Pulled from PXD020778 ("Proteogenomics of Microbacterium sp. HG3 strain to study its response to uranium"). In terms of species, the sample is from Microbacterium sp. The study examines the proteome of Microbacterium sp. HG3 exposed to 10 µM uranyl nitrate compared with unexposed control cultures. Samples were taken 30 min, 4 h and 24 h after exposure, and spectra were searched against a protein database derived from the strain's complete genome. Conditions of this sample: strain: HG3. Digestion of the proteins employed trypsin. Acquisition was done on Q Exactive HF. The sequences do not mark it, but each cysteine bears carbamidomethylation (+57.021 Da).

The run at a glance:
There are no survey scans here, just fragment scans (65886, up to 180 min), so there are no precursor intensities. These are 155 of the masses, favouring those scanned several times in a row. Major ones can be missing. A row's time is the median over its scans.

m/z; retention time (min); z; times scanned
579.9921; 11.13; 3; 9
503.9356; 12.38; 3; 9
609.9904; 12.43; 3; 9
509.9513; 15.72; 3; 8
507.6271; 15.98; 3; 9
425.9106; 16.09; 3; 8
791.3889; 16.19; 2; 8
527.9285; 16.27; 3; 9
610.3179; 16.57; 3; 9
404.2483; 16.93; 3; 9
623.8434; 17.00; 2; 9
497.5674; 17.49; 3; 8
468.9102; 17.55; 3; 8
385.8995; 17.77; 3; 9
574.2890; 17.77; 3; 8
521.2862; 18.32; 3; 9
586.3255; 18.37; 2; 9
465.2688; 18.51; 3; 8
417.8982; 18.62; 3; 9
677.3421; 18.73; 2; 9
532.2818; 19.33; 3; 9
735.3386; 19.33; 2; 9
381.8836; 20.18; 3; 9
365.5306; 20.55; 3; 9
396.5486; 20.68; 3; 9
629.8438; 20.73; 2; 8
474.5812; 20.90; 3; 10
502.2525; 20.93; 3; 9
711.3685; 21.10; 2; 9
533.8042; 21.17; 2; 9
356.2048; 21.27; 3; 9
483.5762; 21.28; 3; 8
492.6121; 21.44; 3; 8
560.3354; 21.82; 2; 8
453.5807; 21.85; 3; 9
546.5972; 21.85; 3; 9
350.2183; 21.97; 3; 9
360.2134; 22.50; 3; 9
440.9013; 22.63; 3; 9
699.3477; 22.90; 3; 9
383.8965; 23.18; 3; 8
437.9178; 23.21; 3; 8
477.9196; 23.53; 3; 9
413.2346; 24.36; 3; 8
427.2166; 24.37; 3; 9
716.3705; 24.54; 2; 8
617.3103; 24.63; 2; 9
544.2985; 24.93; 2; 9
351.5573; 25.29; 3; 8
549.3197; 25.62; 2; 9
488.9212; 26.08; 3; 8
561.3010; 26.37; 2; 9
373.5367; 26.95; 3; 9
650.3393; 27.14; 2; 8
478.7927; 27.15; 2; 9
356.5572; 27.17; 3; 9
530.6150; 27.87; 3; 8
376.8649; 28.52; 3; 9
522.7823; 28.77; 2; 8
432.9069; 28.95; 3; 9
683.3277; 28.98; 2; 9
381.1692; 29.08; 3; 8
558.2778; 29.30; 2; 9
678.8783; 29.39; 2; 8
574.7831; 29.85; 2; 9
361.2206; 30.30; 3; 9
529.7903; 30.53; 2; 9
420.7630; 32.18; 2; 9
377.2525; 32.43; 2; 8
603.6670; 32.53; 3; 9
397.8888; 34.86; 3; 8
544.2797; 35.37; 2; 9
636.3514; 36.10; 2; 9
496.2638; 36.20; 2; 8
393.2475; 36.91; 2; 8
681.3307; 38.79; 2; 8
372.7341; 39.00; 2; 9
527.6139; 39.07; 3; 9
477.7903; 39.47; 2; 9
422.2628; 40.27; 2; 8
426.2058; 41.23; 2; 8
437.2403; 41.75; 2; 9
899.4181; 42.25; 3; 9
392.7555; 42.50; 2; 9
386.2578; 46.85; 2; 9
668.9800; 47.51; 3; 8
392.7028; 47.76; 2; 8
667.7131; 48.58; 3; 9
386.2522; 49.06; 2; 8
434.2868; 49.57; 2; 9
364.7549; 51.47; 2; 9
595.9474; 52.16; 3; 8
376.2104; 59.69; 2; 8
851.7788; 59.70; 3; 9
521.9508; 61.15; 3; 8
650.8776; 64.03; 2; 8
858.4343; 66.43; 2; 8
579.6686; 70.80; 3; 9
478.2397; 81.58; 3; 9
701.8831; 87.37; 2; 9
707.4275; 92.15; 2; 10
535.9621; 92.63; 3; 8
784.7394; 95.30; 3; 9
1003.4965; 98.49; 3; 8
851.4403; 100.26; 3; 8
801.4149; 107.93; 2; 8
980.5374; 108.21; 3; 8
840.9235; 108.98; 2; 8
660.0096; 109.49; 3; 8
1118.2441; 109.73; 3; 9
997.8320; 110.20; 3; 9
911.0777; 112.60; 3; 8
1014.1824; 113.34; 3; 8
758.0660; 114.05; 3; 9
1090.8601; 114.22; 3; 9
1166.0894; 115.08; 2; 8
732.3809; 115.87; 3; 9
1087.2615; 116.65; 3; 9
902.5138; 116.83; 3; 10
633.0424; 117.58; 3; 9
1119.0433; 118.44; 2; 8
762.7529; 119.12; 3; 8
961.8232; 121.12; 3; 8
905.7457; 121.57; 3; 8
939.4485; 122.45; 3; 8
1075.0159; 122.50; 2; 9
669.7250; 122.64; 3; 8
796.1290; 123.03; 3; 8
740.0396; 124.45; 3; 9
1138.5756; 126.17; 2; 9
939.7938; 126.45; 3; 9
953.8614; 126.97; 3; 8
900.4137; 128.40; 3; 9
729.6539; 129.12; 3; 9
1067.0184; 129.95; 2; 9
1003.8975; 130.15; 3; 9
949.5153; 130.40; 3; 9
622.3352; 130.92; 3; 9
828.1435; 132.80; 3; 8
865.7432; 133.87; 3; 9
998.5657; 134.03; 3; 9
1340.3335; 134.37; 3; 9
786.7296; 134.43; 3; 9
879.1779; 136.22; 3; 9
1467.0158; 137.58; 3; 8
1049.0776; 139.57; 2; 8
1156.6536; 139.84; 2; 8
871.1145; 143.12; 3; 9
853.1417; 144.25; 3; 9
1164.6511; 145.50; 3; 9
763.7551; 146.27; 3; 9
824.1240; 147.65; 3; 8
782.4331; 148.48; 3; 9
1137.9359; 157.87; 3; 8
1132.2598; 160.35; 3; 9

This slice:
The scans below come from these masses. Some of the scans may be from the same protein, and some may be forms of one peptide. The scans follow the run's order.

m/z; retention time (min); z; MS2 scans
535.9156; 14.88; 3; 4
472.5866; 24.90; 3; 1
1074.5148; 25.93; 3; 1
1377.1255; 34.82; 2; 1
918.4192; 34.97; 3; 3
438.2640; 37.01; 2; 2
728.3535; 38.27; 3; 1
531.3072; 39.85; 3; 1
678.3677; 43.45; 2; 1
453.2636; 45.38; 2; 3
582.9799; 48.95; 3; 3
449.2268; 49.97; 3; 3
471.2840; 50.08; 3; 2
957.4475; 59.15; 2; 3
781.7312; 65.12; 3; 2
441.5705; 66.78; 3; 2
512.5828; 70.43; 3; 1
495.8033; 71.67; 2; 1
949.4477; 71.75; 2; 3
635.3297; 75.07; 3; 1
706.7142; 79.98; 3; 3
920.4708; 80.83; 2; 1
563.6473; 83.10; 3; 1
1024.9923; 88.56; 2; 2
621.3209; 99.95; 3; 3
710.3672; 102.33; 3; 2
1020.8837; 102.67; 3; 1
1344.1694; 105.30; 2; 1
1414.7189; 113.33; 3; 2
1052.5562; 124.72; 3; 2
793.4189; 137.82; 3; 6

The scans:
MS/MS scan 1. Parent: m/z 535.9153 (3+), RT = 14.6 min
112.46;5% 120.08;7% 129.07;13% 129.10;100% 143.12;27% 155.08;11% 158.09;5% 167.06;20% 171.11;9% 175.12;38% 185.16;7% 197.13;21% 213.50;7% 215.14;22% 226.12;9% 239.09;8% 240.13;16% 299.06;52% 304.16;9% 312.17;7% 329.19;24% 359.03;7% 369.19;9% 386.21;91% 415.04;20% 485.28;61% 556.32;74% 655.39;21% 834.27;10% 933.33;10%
Proposed sequence: none found

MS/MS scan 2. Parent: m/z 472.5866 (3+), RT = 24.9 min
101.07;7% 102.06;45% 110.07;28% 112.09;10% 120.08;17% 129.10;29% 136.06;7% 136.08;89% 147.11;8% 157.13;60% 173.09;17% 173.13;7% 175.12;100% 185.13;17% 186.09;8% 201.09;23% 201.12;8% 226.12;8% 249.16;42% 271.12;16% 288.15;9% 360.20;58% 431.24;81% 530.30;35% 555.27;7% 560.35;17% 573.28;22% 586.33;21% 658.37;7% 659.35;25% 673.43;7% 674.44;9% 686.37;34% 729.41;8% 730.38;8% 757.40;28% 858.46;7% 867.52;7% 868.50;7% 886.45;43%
Proposed sequence: MRPTSLAEVAGQR
Reliability: 99%
Not ruled out: none found
Peak annotations: {"y1": 175.12, "y3": 360.20, "y4": 431.24, "y5": 530.30, "y6": 659.35, "y7": 730.38, "b2": 288.15, "b5": 573.28, "b6": 686.37, "b7": 757.40, "b8": 886.45, "b2-NH3": 271.12, "b2-NH3++": 136.06, "b5-H2O": 555.27, "a6": 658.37, "a7": 729.41, "a8": 858.46, "internal-LA-CO": 157.13, "internal-AE-CO": 173.09, "internal-SL-CO": 173.13, "internal-LA": 185.13, "internal-GQ": 186.09, "internal-AE": 201.09, "internal-SL": 201.12, "immonium Q": 101.07, "immonium E": 102.06, "immonium R-NH3": 112.09}

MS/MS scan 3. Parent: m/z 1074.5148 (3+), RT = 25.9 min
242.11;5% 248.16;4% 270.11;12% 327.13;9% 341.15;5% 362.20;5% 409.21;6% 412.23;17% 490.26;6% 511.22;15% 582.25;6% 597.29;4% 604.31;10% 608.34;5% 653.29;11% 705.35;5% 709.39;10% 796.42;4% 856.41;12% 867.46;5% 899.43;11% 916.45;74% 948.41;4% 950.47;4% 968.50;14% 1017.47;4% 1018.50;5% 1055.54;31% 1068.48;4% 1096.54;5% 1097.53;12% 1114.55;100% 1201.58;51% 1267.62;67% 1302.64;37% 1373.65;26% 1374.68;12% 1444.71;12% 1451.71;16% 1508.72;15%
Proposed sequence: KAPDPVTSATSPDPSGPGDAATSPTPNTNQNTK
Reliability: 99%
Not ruled out: none found
Peak annotations: {"y2": 248.16, "y3": 362.20, "y4": 490.26, "y5": 604.31, "y6": 705.35, "y8": 916.45, "y10": 1114.55, "y11": 1201.58, "y12": 1302.64, "y13": 1373.65, "y14": 1444.71, "b6": 608.34, "b7": 709.39, "b8": 796.42, "b9": 867.46, "b10": 968.50, "b11": 1055.54, "b13": 1267.62, "b15": 1451.71, "b16": 1508.72, "y8-NH3": 899.43, "y10-H2O": 1096.54, "y10-NH3": 1097.53, "internal-PSG": 242.11, "internal-PGD": 270.11, "internal-PGDA": 341.15, "internal-PDPV": 409.21, "internal-PSGPGD": 511.22, "internal-PDPVTS": 597.29}

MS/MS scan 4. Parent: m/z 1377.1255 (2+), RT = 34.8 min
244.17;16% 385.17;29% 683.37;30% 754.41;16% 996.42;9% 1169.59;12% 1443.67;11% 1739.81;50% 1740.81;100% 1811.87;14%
Proposed sequence: ADAEAPSAETAPAEASDSAGAEAPAEAAPK
Reliability: 60%
Not ruled out: none found
Peak annotations: {"y2": 244.17, "y7": 683.37, "y8": 754.41, "y13": 1169.59, "y19": 1739.81, "b11-H2O": 996.42, "internal-EAPS": 385.17, "y19 isotope": 1740.81}

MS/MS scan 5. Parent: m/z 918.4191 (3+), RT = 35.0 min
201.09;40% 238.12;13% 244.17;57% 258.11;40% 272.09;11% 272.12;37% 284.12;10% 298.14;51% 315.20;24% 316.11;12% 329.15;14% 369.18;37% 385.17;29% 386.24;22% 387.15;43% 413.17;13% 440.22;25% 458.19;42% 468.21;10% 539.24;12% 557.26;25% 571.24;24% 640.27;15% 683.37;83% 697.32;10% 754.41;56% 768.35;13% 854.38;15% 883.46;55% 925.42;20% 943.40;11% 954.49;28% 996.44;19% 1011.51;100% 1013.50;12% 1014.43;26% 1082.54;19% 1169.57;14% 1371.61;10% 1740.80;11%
Proposed sequence: ADAEAPSAETAPAEASDSAGAEAPAEAAPK
Reliability: 99%
Not ruled out: none found
Peak annotations: {"y2": 244.17, "y3": 315.20, "y4": 386.24, "y7": 683.37, "y8": 754.41, "y9": 883.46, "y10": 954.49, "y11": 1011.51, "y12": 1082.54, "y13": 1169.57, "b3": 258.11, "b4": 387.15, "b5": 458.19, "b10": 943.40, "b11": 1014.43, "b11-H2O": 996.44, "internal-AE": 201.09, "internal-AEA": 272.12, "internal-EAP": 298.14, "internal-DAE": 316.11, "internal-AGAE": 329.15, "internal-EAPS": 385.17, "internal-PSAETA": 557.26, "internal-PAEASD": 571.24}

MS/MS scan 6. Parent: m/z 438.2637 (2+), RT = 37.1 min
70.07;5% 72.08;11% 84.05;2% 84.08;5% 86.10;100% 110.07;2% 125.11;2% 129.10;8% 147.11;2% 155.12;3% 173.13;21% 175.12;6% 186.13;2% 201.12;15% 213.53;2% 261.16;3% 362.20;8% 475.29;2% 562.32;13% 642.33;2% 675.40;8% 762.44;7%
Proposed sequence: LSISLTNK
Reliability: 99%
Not ruled out: none found
Peak annotations: {"y1": 147.11, "y2": 261.16, "y3": 362.20, "y4": 475.29, "y5": 562.32, "y6": 675.40, "y7": 762.44, "b2": 201.12, "y1-H2O": 129.10, "a2": 173.13, "immonium K-NH3": 84.08, "immonium L/I": 86.10}

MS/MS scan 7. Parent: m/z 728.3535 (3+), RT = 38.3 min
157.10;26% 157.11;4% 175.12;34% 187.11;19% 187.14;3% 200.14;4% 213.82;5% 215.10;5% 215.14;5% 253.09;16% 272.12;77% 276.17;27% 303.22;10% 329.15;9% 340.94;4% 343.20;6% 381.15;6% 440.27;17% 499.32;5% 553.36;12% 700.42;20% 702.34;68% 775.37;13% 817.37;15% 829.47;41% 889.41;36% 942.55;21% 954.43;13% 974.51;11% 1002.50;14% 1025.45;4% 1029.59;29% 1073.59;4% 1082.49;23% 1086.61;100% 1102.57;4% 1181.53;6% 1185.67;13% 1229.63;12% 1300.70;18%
Proposed sequence: RPTSAFDNIVGAHDPAEETR
Reliability: 99%
Not ruled out: none found
Peak annotations: {"y1": 175.12, "y2": 276.17, "y6": 702.34, "y7": 817.37, "y8": 954.43, "y9": 1025.45, "y10": 1082.49, "y11": 1181.53, "b7": 775.37, "b8": 889.41, "b9": 1002.50, "b12": 1229.63, "y1-H2O": 157.11, "a9": 974.51, "internal-GAHD": 381.15}

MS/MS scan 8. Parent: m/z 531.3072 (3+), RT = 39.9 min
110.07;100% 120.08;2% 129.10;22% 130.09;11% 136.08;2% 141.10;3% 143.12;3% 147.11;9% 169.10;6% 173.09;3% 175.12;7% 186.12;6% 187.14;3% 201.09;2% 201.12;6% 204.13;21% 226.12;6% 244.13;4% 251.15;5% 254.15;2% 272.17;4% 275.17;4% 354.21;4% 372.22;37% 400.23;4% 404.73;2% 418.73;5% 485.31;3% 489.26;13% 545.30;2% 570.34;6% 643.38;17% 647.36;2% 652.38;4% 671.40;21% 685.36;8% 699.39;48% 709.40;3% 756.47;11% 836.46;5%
Proposed sequence: RQFGPLHLGTLPAGK
Reliability: 99%
Not ruled out: none found
Peak annotations: {"y1": 147.11, "y2": 204.13, "y3": 275.17, "y4": 372.22, "y5": 485.31, "y7": 643.38, "y8": 756.47, "b4": 489.26, "b6": 699.39, "b7": 836.46, "b7++": 418.73, "y1-H2O": 129.10, "y1-NH3": 130.09, "y2-H2O": 186.12, "y4-H2O": 354.21, "y14-H2O++": 709.40, "b10-H2O++": 545.30, "a6": 671.40, "internal-PA-CO": 141.10, "internal-PA": 169.10, "internal-PAG": 226.12, "internal-LH": 251.15, "immonium H": 110.07, "immonium F": 120.08}
Likely co-fragmented peptide: DGRLPLGQADGIQPR, charge 3, m/z 531.62; its peaks: y1 175.12, y3 400.23, y5 570.34, b6 652.38, y6 685.36

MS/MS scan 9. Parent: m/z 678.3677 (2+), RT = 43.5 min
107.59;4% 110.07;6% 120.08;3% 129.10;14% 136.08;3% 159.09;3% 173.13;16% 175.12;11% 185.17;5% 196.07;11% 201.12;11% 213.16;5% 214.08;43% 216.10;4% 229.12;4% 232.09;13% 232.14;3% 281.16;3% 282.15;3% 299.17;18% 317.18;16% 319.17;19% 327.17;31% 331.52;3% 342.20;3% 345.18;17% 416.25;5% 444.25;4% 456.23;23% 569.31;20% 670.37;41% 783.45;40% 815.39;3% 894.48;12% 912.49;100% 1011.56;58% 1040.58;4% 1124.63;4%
Proposed sequence: GSSLVELTLHSGR
Reliability: 99%
Not ruled out: none found
Peak annotations: {"y1": 175.12, "y2": 232.14, "y3": 319.17, "y4": 456.23, "y5": 569.31, "y6": 670.37, "y7": 783.45, "y8": 912.49, "y9": 1011.56, "y10": 1124.63, "b3": 232.09, "b4": 345.18, "b5": 444.25, "y8-H2O": 894.48, "b3-H2O": 214.08, "b4-H2O": 327.17, "a4": 317.18, "a5": 416.25, "internal-SL-CO": 173.13, "internal-LV-CO": 185.17, "internal-SL": 201.12, "internal-LV": 213.16, "internal-VE": 229.12, "internal-LVE": 342.20, "immonium H": 110.07}

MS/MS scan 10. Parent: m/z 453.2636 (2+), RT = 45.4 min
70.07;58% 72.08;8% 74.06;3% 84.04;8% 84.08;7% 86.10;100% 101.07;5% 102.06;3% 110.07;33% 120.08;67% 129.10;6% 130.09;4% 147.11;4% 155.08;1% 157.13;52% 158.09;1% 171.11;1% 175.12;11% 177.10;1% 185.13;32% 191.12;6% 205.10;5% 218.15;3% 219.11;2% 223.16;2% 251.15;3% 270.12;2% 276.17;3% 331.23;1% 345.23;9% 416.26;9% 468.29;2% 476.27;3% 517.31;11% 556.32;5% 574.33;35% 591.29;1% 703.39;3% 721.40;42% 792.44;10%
Proposed sequence: LAFGTAGLR
Reliability: 99%
Not ruled out: none found
Peak annotations: {"y1": 175.12, "y3": 345.23, "y4": 416.26, "y5": 517.31, "y6": 574.33, "y7": 721.40, "y8": 792.44, "b2": 185.13, "y1-NH3": 158.09, "y6-H2O": 556.32, "y7-H2O": 703.39, "a2": 157.13, "internal-GL": 171.11, "internal-FG-CO": 177.10, "internal-AF-CO": 191.12, "internal-FG": 205.10, "internal-AF": 219.11, "immonium T": 74.06, "immonium L/I": 86.10, "immonium F": 120.08}

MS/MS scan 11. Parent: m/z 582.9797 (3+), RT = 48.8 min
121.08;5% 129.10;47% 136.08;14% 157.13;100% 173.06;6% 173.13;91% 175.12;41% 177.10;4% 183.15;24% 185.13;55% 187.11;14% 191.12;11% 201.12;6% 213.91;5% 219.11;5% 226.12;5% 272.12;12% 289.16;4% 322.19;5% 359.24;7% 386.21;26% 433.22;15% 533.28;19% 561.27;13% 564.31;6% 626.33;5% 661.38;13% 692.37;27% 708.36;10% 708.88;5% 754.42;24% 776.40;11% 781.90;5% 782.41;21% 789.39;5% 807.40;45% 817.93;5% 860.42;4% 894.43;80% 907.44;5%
Proposed sequence: LAFGTAGLRGELGAGSNR
Reliability: 90%
Not ruled out: none found
Peak annotations: {"y1": 175.12, "y2": 289.16, "y4": 433.22, "y6": 561.27, "y9": 860.42, "y15++": 708.36, "y16++": 781.90, "b2": 185.13, "a2": 157.13}

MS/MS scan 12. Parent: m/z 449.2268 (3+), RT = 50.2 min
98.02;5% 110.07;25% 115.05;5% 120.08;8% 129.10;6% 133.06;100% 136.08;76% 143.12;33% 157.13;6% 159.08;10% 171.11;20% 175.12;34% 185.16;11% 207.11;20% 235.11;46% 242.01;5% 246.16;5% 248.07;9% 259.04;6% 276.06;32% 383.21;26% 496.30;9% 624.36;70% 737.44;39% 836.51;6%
Proposed sequence: DCYAVLGAIHAR
Reliability: 99%
Not ruled out: none found
Peak annotations: {"y1": 175.12, "y2": 246.16, "y3": 383.21, "y4": 496.30, "y6": 624.36, "y7": 737.44, "y8": 836.51, "b2": 276.06, "a2": 248.07, "internal-AV-CO": 143.12, "internal-AV": 171.11, "internal-YA-CO": 207.11, "internal-YA": 235.11, "immonium H": 110.07, "immonium Y": 136.08}

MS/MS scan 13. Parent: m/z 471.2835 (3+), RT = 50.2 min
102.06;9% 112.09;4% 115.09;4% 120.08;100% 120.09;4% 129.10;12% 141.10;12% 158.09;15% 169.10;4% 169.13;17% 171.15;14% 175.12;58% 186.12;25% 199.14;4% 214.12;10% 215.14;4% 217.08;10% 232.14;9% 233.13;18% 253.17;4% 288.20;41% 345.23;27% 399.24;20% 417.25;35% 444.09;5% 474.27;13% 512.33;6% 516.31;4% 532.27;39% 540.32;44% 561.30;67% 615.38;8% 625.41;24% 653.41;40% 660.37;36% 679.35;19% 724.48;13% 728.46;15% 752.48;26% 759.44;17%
Proposed sequence: IRVNGIVVSELGR
Reliability: 99%
Not ruled out: none found
Peak annotations: {"y1": 175.12, "y2": 232.14, "y3": 345.23, "y4": 474.27, "y5": 561.30, "y6": 660.37, "y7": 759.44, "b5": 540.32, "b6": 653.41, "b7": 752.48, "y1-NH3": 158.09, "b2-NH3": 253.17, "a5": 512.33, "a6": 625.41, "a7": 724.48, "internal-VV-CO": 171.15, "internal-VN-CO": 186.12, "internal-VV": 199.14, "internal-VN": 214.12, "internal-SE": 217.08, "immonium E": 102.06, "immonium R-NH3": 112.09}

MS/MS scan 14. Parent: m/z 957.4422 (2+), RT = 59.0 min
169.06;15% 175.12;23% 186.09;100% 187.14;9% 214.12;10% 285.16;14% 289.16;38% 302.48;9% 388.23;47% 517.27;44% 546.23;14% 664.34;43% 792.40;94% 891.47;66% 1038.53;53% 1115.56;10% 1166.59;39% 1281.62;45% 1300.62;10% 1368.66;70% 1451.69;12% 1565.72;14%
Proposed sequence: ANVNM(+15.99)SDQFVQFEVNR
Reliability: 99%
Not ruled out: none found
Peak annotations: {"y1": 175.12, "y2": 289.16, "y3": 388.23, "y4": 517.27, "y5": 664.34, "y6": 792.40, "y7": 891.47, "y8": 1038.53, "y9": 1166.59, "y10": 1281.62, "y11": 1368.66, "b2": 186.09, "b3": 285.16, "b5": 546.23, "y12-CH4SO": 1451.69, "b2-NH3": 169.06, "internal-NV": 214.12}

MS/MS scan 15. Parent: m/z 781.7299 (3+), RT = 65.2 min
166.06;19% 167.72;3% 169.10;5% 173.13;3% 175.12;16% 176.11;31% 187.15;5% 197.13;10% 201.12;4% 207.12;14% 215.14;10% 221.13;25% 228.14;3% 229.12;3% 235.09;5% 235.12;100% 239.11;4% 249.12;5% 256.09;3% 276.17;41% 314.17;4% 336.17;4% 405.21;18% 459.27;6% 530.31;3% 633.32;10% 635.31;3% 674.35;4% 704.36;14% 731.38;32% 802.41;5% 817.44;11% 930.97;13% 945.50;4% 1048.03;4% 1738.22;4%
Proposed sequence: FTPHTIVDREAMQLALDETR
Reliability: 90%
Not ruled out: none found
Peak annotations: {"y1": 175.12, "y2": 276.17, "y3": 405.21, "y5": 633.32, "y6": 704.36, "y7": 817.44, "y8": 945.50, "y16++": 930.97, "y18++": 1048.03, "b2": 249.12, "a2": 221.13, "internal-TPH": 336.17}

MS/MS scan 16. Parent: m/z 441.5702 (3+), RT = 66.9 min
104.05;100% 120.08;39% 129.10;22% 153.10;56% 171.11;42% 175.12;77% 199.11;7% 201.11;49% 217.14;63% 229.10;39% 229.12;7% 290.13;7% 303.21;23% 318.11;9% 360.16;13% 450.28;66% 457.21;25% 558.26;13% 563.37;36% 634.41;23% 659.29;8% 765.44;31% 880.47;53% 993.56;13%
Proposed sequence: TPMLDMALFKR
Reliability: 99%
Not ruled out: none found
Peak annotations: {"y1": 175.12, "y2": 303.21, "y3": 450.28, "y4": 563.37, "y5": 634.41, "y6": 765.44, "y7": 880.47, "y8": 993.56, "b2": 199.11, "b5": 558.26, "a2": 171.11, "internal-DMA": 318.11, "internal-MLD": 360.16, "internal-PMLD": 457.21, "internal-PMLDMA": 659.29, "immonium M": 104.05, "immonium F": 120.08}

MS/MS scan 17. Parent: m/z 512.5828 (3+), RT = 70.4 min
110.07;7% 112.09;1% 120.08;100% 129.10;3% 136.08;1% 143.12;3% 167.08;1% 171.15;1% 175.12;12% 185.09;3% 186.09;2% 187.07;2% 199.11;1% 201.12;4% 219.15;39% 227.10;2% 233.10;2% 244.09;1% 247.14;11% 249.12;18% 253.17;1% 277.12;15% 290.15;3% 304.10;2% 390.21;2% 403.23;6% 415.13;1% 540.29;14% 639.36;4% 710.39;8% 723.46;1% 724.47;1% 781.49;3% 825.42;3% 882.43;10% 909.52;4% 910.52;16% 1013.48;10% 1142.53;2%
Proposed sequence: FVFEMGDAVHLDR
Reliability: 99%
Not ruled out: none found
Peak annotations: {"y1": 175.12, "y2": 290.15, "y3": 403.23, "y4": 540.29, "y5": 639.36, "y6": 710.39, "y7": 825.42, "y9": 1013.48, "y10": 1142.53, "b2": 247.14, "a2": 219.15, "internal-DA": 187.07, "internal-GDA": 244.09, "internal-FE-CO": 249.12, "internal-FE": 277.12, "internal-MGD": 304.10, "immonium H": 110.07, "immonium R-NH3": 112.09, "immonium F": 120.08}

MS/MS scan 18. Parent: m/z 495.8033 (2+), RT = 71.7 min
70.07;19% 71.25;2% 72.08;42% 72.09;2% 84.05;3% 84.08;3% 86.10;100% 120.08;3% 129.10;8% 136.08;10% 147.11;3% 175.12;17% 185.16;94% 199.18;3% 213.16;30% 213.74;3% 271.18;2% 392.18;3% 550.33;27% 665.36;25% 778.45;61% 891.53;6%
Proposed sequence: VILDYVLR
Reliability: 99%
Not ruled out: none found
Peak annotations: {"y1": 175.12, "y4": 550.33, "y5": 665.36, "y6": 778.45, "y7": 891.53, "b2": 213.16, "y2-NH3": 271.18, "a2": 185.16, "internal-LDY": 392.18, "immonium V": 72.08, "immonium L/I": 86.10, "immonium Y": 136.08}

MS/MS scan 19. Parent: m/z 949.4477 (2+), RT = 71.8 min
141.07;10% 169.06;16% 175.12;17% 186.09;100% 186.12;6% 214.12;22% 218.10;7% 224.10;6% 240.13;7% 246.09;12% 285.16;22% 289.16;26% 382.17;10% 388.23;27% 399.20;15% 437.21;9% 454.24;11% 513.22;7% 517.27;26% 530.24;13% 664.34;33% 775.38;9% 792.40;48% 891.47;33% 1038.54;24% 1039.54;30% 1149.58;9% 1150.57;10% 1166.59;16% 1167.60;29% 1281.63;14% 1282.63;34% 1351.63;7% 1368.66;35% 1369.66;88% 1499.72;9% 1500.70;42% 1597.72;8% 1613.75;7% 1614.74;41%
Relative to scan 14, the neutral mass is about 15.99 Da lighter. Shared peaks include scan 14's y4, y5, y6, y7, y8, y9, y10 and y11. Moved by the same mass: scan 14's b5 to 530.24.
Proposed sequence: ANVNMSDQFVQFEVNR
Reliability: 99%
Not ruled out: none found
Peak annotations: {"y1": 175.12, "y2": 289.16, "y3": 388.23, "y4": 517.27, "y5": 664.34, "y6": 792.40, "y7": 891.47, "y8": 1038.54, "y9": 1166.59, "y10": 1281.63, "y11": 1368.66, "y13": 1613.75, "b2": 186.09, "b3": 285.16, "b4": 399.20, "b5": 530.24, "y6-NH3": 775.38, "y9-NH3": 1149.58, "y11-NH3": 1351.63, "b2-NH3": 169.06, "b4-NH3": 382.17, "b5-NH3": 513.22, "internal-NV-CO": 186.12, "internal-NV": 214.12, "internal-NM-CO": 218.10, "internal-NM": 246.09, "y8 isotope": 1039.54, "y9-NH3 isotope": 1150.57}

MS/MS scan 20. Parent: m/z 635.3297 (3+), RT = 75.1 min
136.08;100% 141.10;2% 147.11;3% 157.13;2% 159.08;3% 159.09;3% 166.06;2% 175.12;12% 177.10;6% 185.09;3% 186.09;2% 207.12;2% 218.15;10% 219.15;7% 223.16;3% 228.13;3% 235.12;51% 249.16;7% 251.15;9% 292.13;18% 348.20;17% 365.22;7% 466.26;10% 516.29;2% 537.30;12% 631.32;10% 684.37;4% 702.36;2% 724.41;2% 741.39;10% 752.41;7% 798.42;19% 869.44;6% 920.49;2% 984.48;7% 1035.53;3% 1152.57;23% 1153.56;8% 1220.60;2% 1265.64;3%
Proposed sequence: AGYLPHLPADAGGFATFAK
Reliability: 99%
Not ruled out: none found
Peak annotations: {"y1": 147.11, "y2": 218.15, "y3": 365.22, "y4": 466.26, "y5": 537.30, "y6": 684.37, "y7": 741.39, "y8": 798.42, "y9": 869.44, "y10": 984.48, "y12": 1152.57, "b3": 292.13, "b7": 752.41, "b9": 920.49, "b10": 1035.53, "b13": 1220.60, "a7": 724.41, "internal-AGG": 186.09, "internal-PH-CO": 207.12, "internal-HL-CO": 223.16, "internal-PH": 235.12, "internal-HL": 251.15, "internal-LPH": 348.20, "internal-PHLPAD": 631.32, "immonium Y": 136.08}

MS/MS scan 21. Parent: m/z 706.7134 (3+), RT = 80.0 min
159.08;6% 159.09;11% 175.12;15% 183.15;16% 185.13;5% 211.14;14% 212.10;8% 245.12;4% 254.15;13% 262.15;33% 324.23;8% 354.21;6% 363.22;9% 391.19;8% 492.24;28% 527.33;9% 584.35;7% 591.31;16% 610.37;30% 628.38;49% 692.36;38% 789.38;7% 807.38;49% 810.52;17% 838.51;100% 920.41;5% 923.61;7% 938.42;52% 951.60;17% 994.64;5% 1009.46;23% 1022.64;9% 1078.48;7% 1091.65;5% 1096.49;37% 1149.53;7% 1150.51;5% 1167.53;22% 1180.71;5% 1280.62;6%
Proposed sequence: RISVATPLLASAMDTVTESR
Reliability: 99%
Not ruled out: none found
Peak annotations: {"y1": 175.12, "y2": 262.15, "y3": 391.19, "y4": 492.24, "y5": 591.31, "y6": 692.36, "y7": 807.38, "y8": 938.42, "y9": 1009.46, "y10": 1096.49, "y11": 1167.53, "y12": 1280.62, "b5": 527.33, "b6": 628.38, "b7++": 363.22, "b8": 838.51, "b9": 951.60, "b10": 1022.64, "b12": 1180.71, "y2-NH3": 245.12, "y7-H2O": 789.38, "y8-H2O": 920.41, "y10-H2O": 1078.48, "y11-H2O": 1149.53, "y11-NH3": 1150.51, "b6-H2O": 610.37, "b7-H2O++": 354.21, "b11-H2O": 1091.65, "a8": 810.52, "a9": 923.61, "a10": 994.64, "internal-AS": 159.08, "internal-PL-CO": 183.15, "internal-LA": 185.13, "internal-PL": 211.14, "internal-PLL": 324.23}

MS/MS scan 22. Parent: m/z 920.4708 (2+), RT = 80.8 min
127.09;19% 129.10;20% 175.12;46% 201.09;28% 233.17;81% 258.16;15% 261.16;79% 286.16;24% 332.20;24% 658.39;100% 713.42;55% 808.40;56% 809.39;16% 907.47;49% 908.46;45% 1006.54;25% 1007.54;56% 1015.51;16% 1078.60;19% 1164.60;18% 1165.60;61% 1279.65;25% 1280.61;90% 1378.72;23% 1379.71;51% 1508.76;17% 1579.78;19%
Proposed sequence: FLAEVDSAVVMVNTSTR with an M+1 precursor
Reliability: 99%
Not ruled out: none found
Peak annotations: {"y1": 175.12, "y7": 808.40, "y8": 907.47, "y9": 1006.54, "y11": 1164.60, "y12": 1279.65, "y13": 1378.72, "b2": 261.16, "b3": 332.20, "y2-H2O": 258.16, "a2": 233.17, "internal-AE": 201.09, "y9 isotope": 1007.54, "y11 isotope": 1165.60}

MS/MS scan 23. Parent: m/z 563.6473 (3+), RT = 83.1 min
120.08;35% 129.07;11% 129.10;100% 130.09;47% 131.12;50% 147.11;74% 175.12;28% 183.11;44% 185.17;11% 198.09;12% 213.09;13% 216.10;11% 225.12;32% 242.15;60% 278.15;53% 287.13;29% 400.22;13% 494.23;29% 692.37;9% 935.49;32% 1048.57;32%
Proposed sequence: IQASQLLDKVVSEMK
Reliability: 99%
Not ruled out: none found
Peak annotations: {"y1": 147.11, "y2": 278.15, "y4": 494.23, "y6": 692.37, "y8": 935.49, "y9": 1048.57, "b2": 242.15, "b4": 400.22, "y1-H2O": 129.10, "y1-NH3": 130.09, "b2-NH3": 225.12, "internal-SQ-H2O": 198.09, "internal-SQ": 216.10, "internal-QAS": 287.13}

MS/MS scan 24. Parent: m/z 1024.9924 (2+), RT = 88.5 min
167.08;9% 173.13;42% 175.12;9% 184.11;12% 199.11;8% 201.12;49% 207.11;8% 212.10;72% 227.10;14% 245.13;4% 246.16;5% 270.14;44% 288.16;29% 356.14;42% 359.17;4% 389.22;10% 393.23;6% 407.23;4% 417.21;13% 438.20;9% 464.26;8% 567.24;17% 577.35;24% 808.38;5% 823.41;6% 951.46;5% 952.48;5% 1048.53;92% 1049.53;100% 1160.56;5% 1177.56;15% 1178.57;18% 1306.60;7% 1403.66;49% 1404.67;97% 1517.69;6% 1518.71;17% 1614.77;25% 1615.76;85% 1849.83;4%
Proposed sequence: TVSFPNPEEPGAMDLAFAR
Reliability: 99%
Not ruled out: none found
Peak annotations: {"y1": 175.12, "y2": 246.16, "y3": 393.23, "y4": 464.26, "y5": 577.35, "y7": 823.41, "y9": 951.46, "y10": 1048.53, "y11": 1177.56, "y12": 1306.60, "y13": 1403.66, "y14": 1517.69, "y15": 1614.77, "b2": 201.12, "b3": 288.16, "b3-H2O": 270.14, "b4-H2O": 417.21, "a2": 173.13, "internal-PN-CO": 184.11, "internal-PE-CO": 199.11, "internal-PN": 212.10, "internal-PE": 227.10, "internal-FP": 245.13, "internal-PEE": 356.14, "internal-FPN": 359.17, "internal-PNPE": 438.20, "internal-PNPEE": 567.24, "y10 isotope": 1049.53, "y11 isotope": 1178.57}

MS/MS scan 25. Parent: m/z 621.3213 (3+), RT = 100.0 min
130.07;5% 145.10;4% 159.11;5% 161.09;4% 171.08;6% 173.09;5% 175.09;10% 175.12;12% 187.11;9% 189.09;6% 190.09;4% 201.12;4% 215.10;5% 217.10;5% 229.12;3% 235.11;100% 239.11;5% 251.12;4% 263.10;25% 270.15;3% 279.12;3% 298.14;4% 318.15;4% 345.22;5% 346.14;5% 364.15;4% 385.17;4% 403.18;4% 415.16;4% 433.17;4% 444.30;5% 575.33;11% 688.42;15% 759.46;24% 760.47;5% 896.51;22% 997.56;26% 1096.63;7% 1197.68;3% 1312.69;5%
Proposed sequence: DFTSVDTVTHALMVAVR
Reliability: 99%
Not ruled out: none found
Peak annotations: {"y1": 175.12, "y3": 345.22, "y4": 444.30, "y5": 575.33, "y6": 688.42, "y7": 759.46, "y8": 896.51, "y9": 997.56, "y10": 1096.63, "y11": 1197.68, "y12": 1312.69, "b2": 263.10, "b3": 364.15, "b3-H2O": 346.14, "b4-H2O": 433.17, "a2": 235.11, "internal-SV-CO": 159.11, "internal-TS-CO": 161.09, "internal-TS-H2O": 171.08, "internal-SV": 187.11, "internal-TS": 189.09, "internal-TV": 201.12, "internal-VD": 215.10, "internal-TH": 239.11, "internal-TSVD": 403.18}

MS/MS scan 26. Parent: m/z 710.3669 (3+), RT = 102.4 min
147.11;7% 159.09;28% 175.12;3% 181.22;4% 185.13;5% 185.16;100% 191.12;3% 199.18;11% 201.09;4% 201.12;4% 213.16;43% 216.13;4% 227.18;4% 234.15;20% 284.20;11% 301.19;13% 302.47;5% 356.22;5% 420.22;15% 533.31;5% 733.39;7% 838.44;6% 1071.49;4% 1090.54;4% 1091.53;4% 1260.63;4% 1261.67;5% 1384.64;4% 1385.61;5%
Proposed sequence: LVAFTAEHGIDEIAELWSK
Reliability: 99%
Not ruled out: none found
Peak annotations: {"y1": 147.11, "y2": 234.15, "y3": 420.22, "y4": 533.31, "y6": 733.39, "y9": 1090.54, "b2": 213.16, "b3": 284.20, "y2-H2O": 216.13, "a2": 185.16, "internal-IA": 185.13, "internal-AE": 201.09, "immonium W": 159.09}

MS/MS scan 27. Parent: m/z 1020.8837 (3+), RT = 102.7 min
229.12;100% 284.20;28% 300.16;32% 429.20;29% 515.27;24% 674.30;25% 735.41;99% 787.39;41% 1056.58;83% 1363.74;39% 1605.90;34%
Proposed sequence: LDAETSGLLILTNDGALAHVLAHPSFGVTK
Reliability: 90%
Not ruled out: none found
Peak annotations: {"y7": 735.41, "y10": 1056.58, "y13": 1363.74, "b2": 229.12, "b3": 300.16, "b4": 429.20, "b7": 674.30, "b8": 787.39, "internal-GLL": 284.20}

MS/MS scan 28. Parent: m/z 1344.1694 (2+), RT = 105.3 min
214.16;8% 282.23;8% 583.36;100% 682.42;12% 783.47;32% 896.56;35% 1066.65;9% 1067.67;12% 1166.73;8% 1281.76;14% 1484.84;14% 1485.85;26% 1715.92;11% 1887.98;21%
Proposed sequence: YLASSDYGDTEGFDVAVITVPTPLR with an M+1 precursor
Reliability: 90%
Not ruled out: none found
Peak annotations: {"y5": 583.36, "y6": 682.42, "y7": 783.47, "y8": 896.56, "y10": 1066.65, "y14": 1484.84, "y14 isotope": 1485.85}

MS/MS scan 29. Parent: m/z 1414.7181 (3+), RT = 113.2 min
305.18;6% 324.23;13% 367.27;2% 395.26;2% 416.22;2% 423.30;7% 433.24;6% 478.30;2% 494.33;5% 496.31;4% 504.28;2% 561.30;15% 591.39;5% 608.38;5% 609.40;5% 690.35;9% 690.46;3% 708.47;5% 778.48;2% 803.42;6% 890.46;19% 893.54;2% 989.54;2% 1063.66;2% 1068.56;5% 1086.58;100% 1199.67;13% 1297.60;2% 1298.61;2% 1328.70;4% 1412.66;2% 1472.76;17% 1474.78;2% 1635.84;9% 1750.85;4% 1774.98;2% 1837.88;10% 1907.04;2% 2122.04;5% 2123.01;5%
Proposed sequence: unidentified

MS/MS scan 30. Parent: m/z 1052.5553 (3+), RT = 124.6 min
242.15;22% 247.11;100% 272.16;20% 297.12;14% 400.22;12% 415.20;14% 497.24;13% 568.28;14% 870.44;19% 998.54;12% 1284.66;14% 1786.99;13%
Proposed sequence: SALQNAASIAALFLTTEAVVADKPEKTPAPM
Reliability: 60%
Not ruled out: none found
Peak annotations: {"y2": 247.11, "y4": 415.20, "y8": 870.44, "b3": 272.16, "b4": 400.22, "b11": 998.54, "b5-NH3": 497.24, "b6-NH3": 568.28, "internal-LQ": 242.15}

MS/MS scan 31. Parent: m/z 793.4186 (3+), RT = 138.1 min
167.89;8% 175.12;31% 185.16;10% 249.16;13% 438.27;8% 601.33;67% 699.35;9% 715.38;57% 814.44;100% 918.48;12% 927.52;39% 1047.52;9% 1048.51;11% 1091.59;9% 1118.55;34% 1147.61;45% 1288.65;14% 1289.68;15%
Proposed sequence: APGIVFGFEEALGYLVNPETVR
Reliability: 99%
Not ruled out: none found
Peak annotations: {"y1": 175.12, "y5": 601.33, "y6": 715.38, "y7": 814.44, "y8": 927.52, "y10": 1147.61, "b5": 438.27, "b9": 918.48, "b10": 1047.52, "b11": 1118.55, "b13": 1288.65}

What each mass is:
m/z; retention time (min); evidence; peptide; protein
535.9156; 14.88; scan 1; no label; -
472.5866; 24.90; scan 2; MRPTSLAEVAGQR; -
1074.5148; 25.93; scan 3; KAPDPVTSATSPDPSGPGDAATSPTPNTNQNTK; -
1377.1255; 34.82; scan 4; ADAEAPSAETAPAEASDSAGAEAPAEAAPK (uncertain); -
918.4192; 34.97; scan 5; ADAEAPSAETAPAEASDSAGAEAPAEAAPK; -
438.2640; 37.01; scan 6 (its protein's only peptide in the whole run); LSISLTNK; DUF4232 domain-containing protein (A0A4Y4BCJ1) (rests on one peptide)
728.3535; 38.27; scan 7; RPTSAFDNIVGAHDPAEETR; DNA-directed RNA polymerase subunit beta (A0ACD4B3Q9)
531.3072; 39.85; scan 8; RQFGPLHLGTLPAGK; rRNA pseudouridine synthase (A0ACD4B9X4)
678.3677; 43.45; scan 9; GSSLVELTLHSGR; rRNA pseudouridine synthase (A0ACD4B9X4)
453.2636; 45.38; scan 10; LAFGTAGLR; Phospho-sugar mutase (A0ACD4B9X1)
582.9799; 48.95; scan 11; LAFGTAGLRGELGAGSNR; Phospho-sugar mutase (A0ACD4B9X1)
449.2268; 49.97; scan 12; DCYAVLGAIHAR; Bifunctional (P)ppGpp synthetase/guanosine-3',5'-bis(Diphosphate) 3'-pyrophosphohydrolase (A0ACD4BAH1)
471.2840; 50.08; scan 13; IRVNGIVVSELGR; rRNA pseudouridine synthase (A0ACD4B9X4)
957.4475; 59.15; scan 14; ANVNM(+15.99)SDQFVQFEVNR; -
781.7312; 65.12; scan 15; FTPHTIVDREAMQLALDETR; -
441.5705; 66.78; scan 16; TPMLDMALFKR; -
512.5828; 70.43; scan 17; FVFEMGDAVHLDR; Bifunctional (P)ppGpp synthetase/guanosine-3',5'-bis(Diphosphate) 3'-pyrophosphohydrolase (A0ACD4BAH1)
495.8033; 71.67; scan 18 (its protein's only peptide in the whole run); VILDYVLR; ABC transporter permease (A0AAD3WZZ1) (rests on one peptide)
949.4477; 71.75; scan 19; ANVNMSDQFVQFEVNR; -
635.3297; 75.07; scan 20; AGYLPHLPADAGGFATFAK; -
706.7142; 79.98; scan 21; RISVATPLLASAMDTVTESR; -
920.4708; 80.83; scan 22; FLAEVDSAVVMVNTSTR with an M+1 precursor; Glutamate-5-semialdehyde dehydrogenase (A0ACD4BA54)
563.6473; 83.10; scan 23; IQASQLLDKVVSEMK; -
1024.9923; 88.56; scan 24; TVSFPNPEEPGAMDLAFAR; Phospho-sugar mutase (A0ACD4B9X1)
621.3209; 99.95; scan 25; DFTSVDTVTHALMVAVR; -
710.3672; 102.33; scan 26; LVAFTAEHGIDEIAELWSK; DNA-directed RNA polymerase subunit beta (A0ACD4B3Q9)
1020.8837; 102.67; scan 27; LDAETSGLLILTNDGALAHVLAHPSFGVTK; rRNA pseudouridine synthase (A0ACD4B9X4)
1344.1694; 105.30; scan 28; YLASSDYGDTEGFDVAVITVPTPLR with an M+1 precursor; -
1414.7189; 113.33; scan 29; no label; -
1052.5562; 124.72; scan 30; SALQNAASIAALFLTTEAVVADKPEKTPAPM (uncertain); -
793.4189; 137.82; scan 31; APGIVFGFEEALGYLVNPETVR; Phospho-sugar mutase (A0ACD4B9X1)

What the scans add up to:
- Scans 7 and 26: 2 peptides of DNA-directed RNA polymerase subunit beta (NMQ05_13785, A0ACD4B3Q9, Microbacterium maritypicum). These scans cover residues 11-30 and 55-73 of its 209 residues.
- Scans 8, 9, 13 and 27: 4 peptides of rRNA pseudouridine synthase (NMQ05_06835, A0ACD4B9X4, Microbacterium maritypicum). These scans cover residues 43-55, 118-147, 189-201 and 222-236 of its 268 residues.
- Scans 10, 11, 24 and 31: 4 peptides of Phospho-sugar mutase (NMQ05_06335, A0ACD4B9X1, Microbacterium maritypicum). These scans cover residues 51-68, 276-294 and 388-409 of its 556 residues.
- Scans 12 and 17: 2 peptides of Bifunctional (P)ppGpp synthetase/guanosine-3',5'-bis(Diphosphate) 3'-pyrophosphohydrolase (NMQ05_08710, A0ACD4BAH1, Microbacterium maritypicum). These scans cover residues 296-307 and 718-730 of its 750 residues.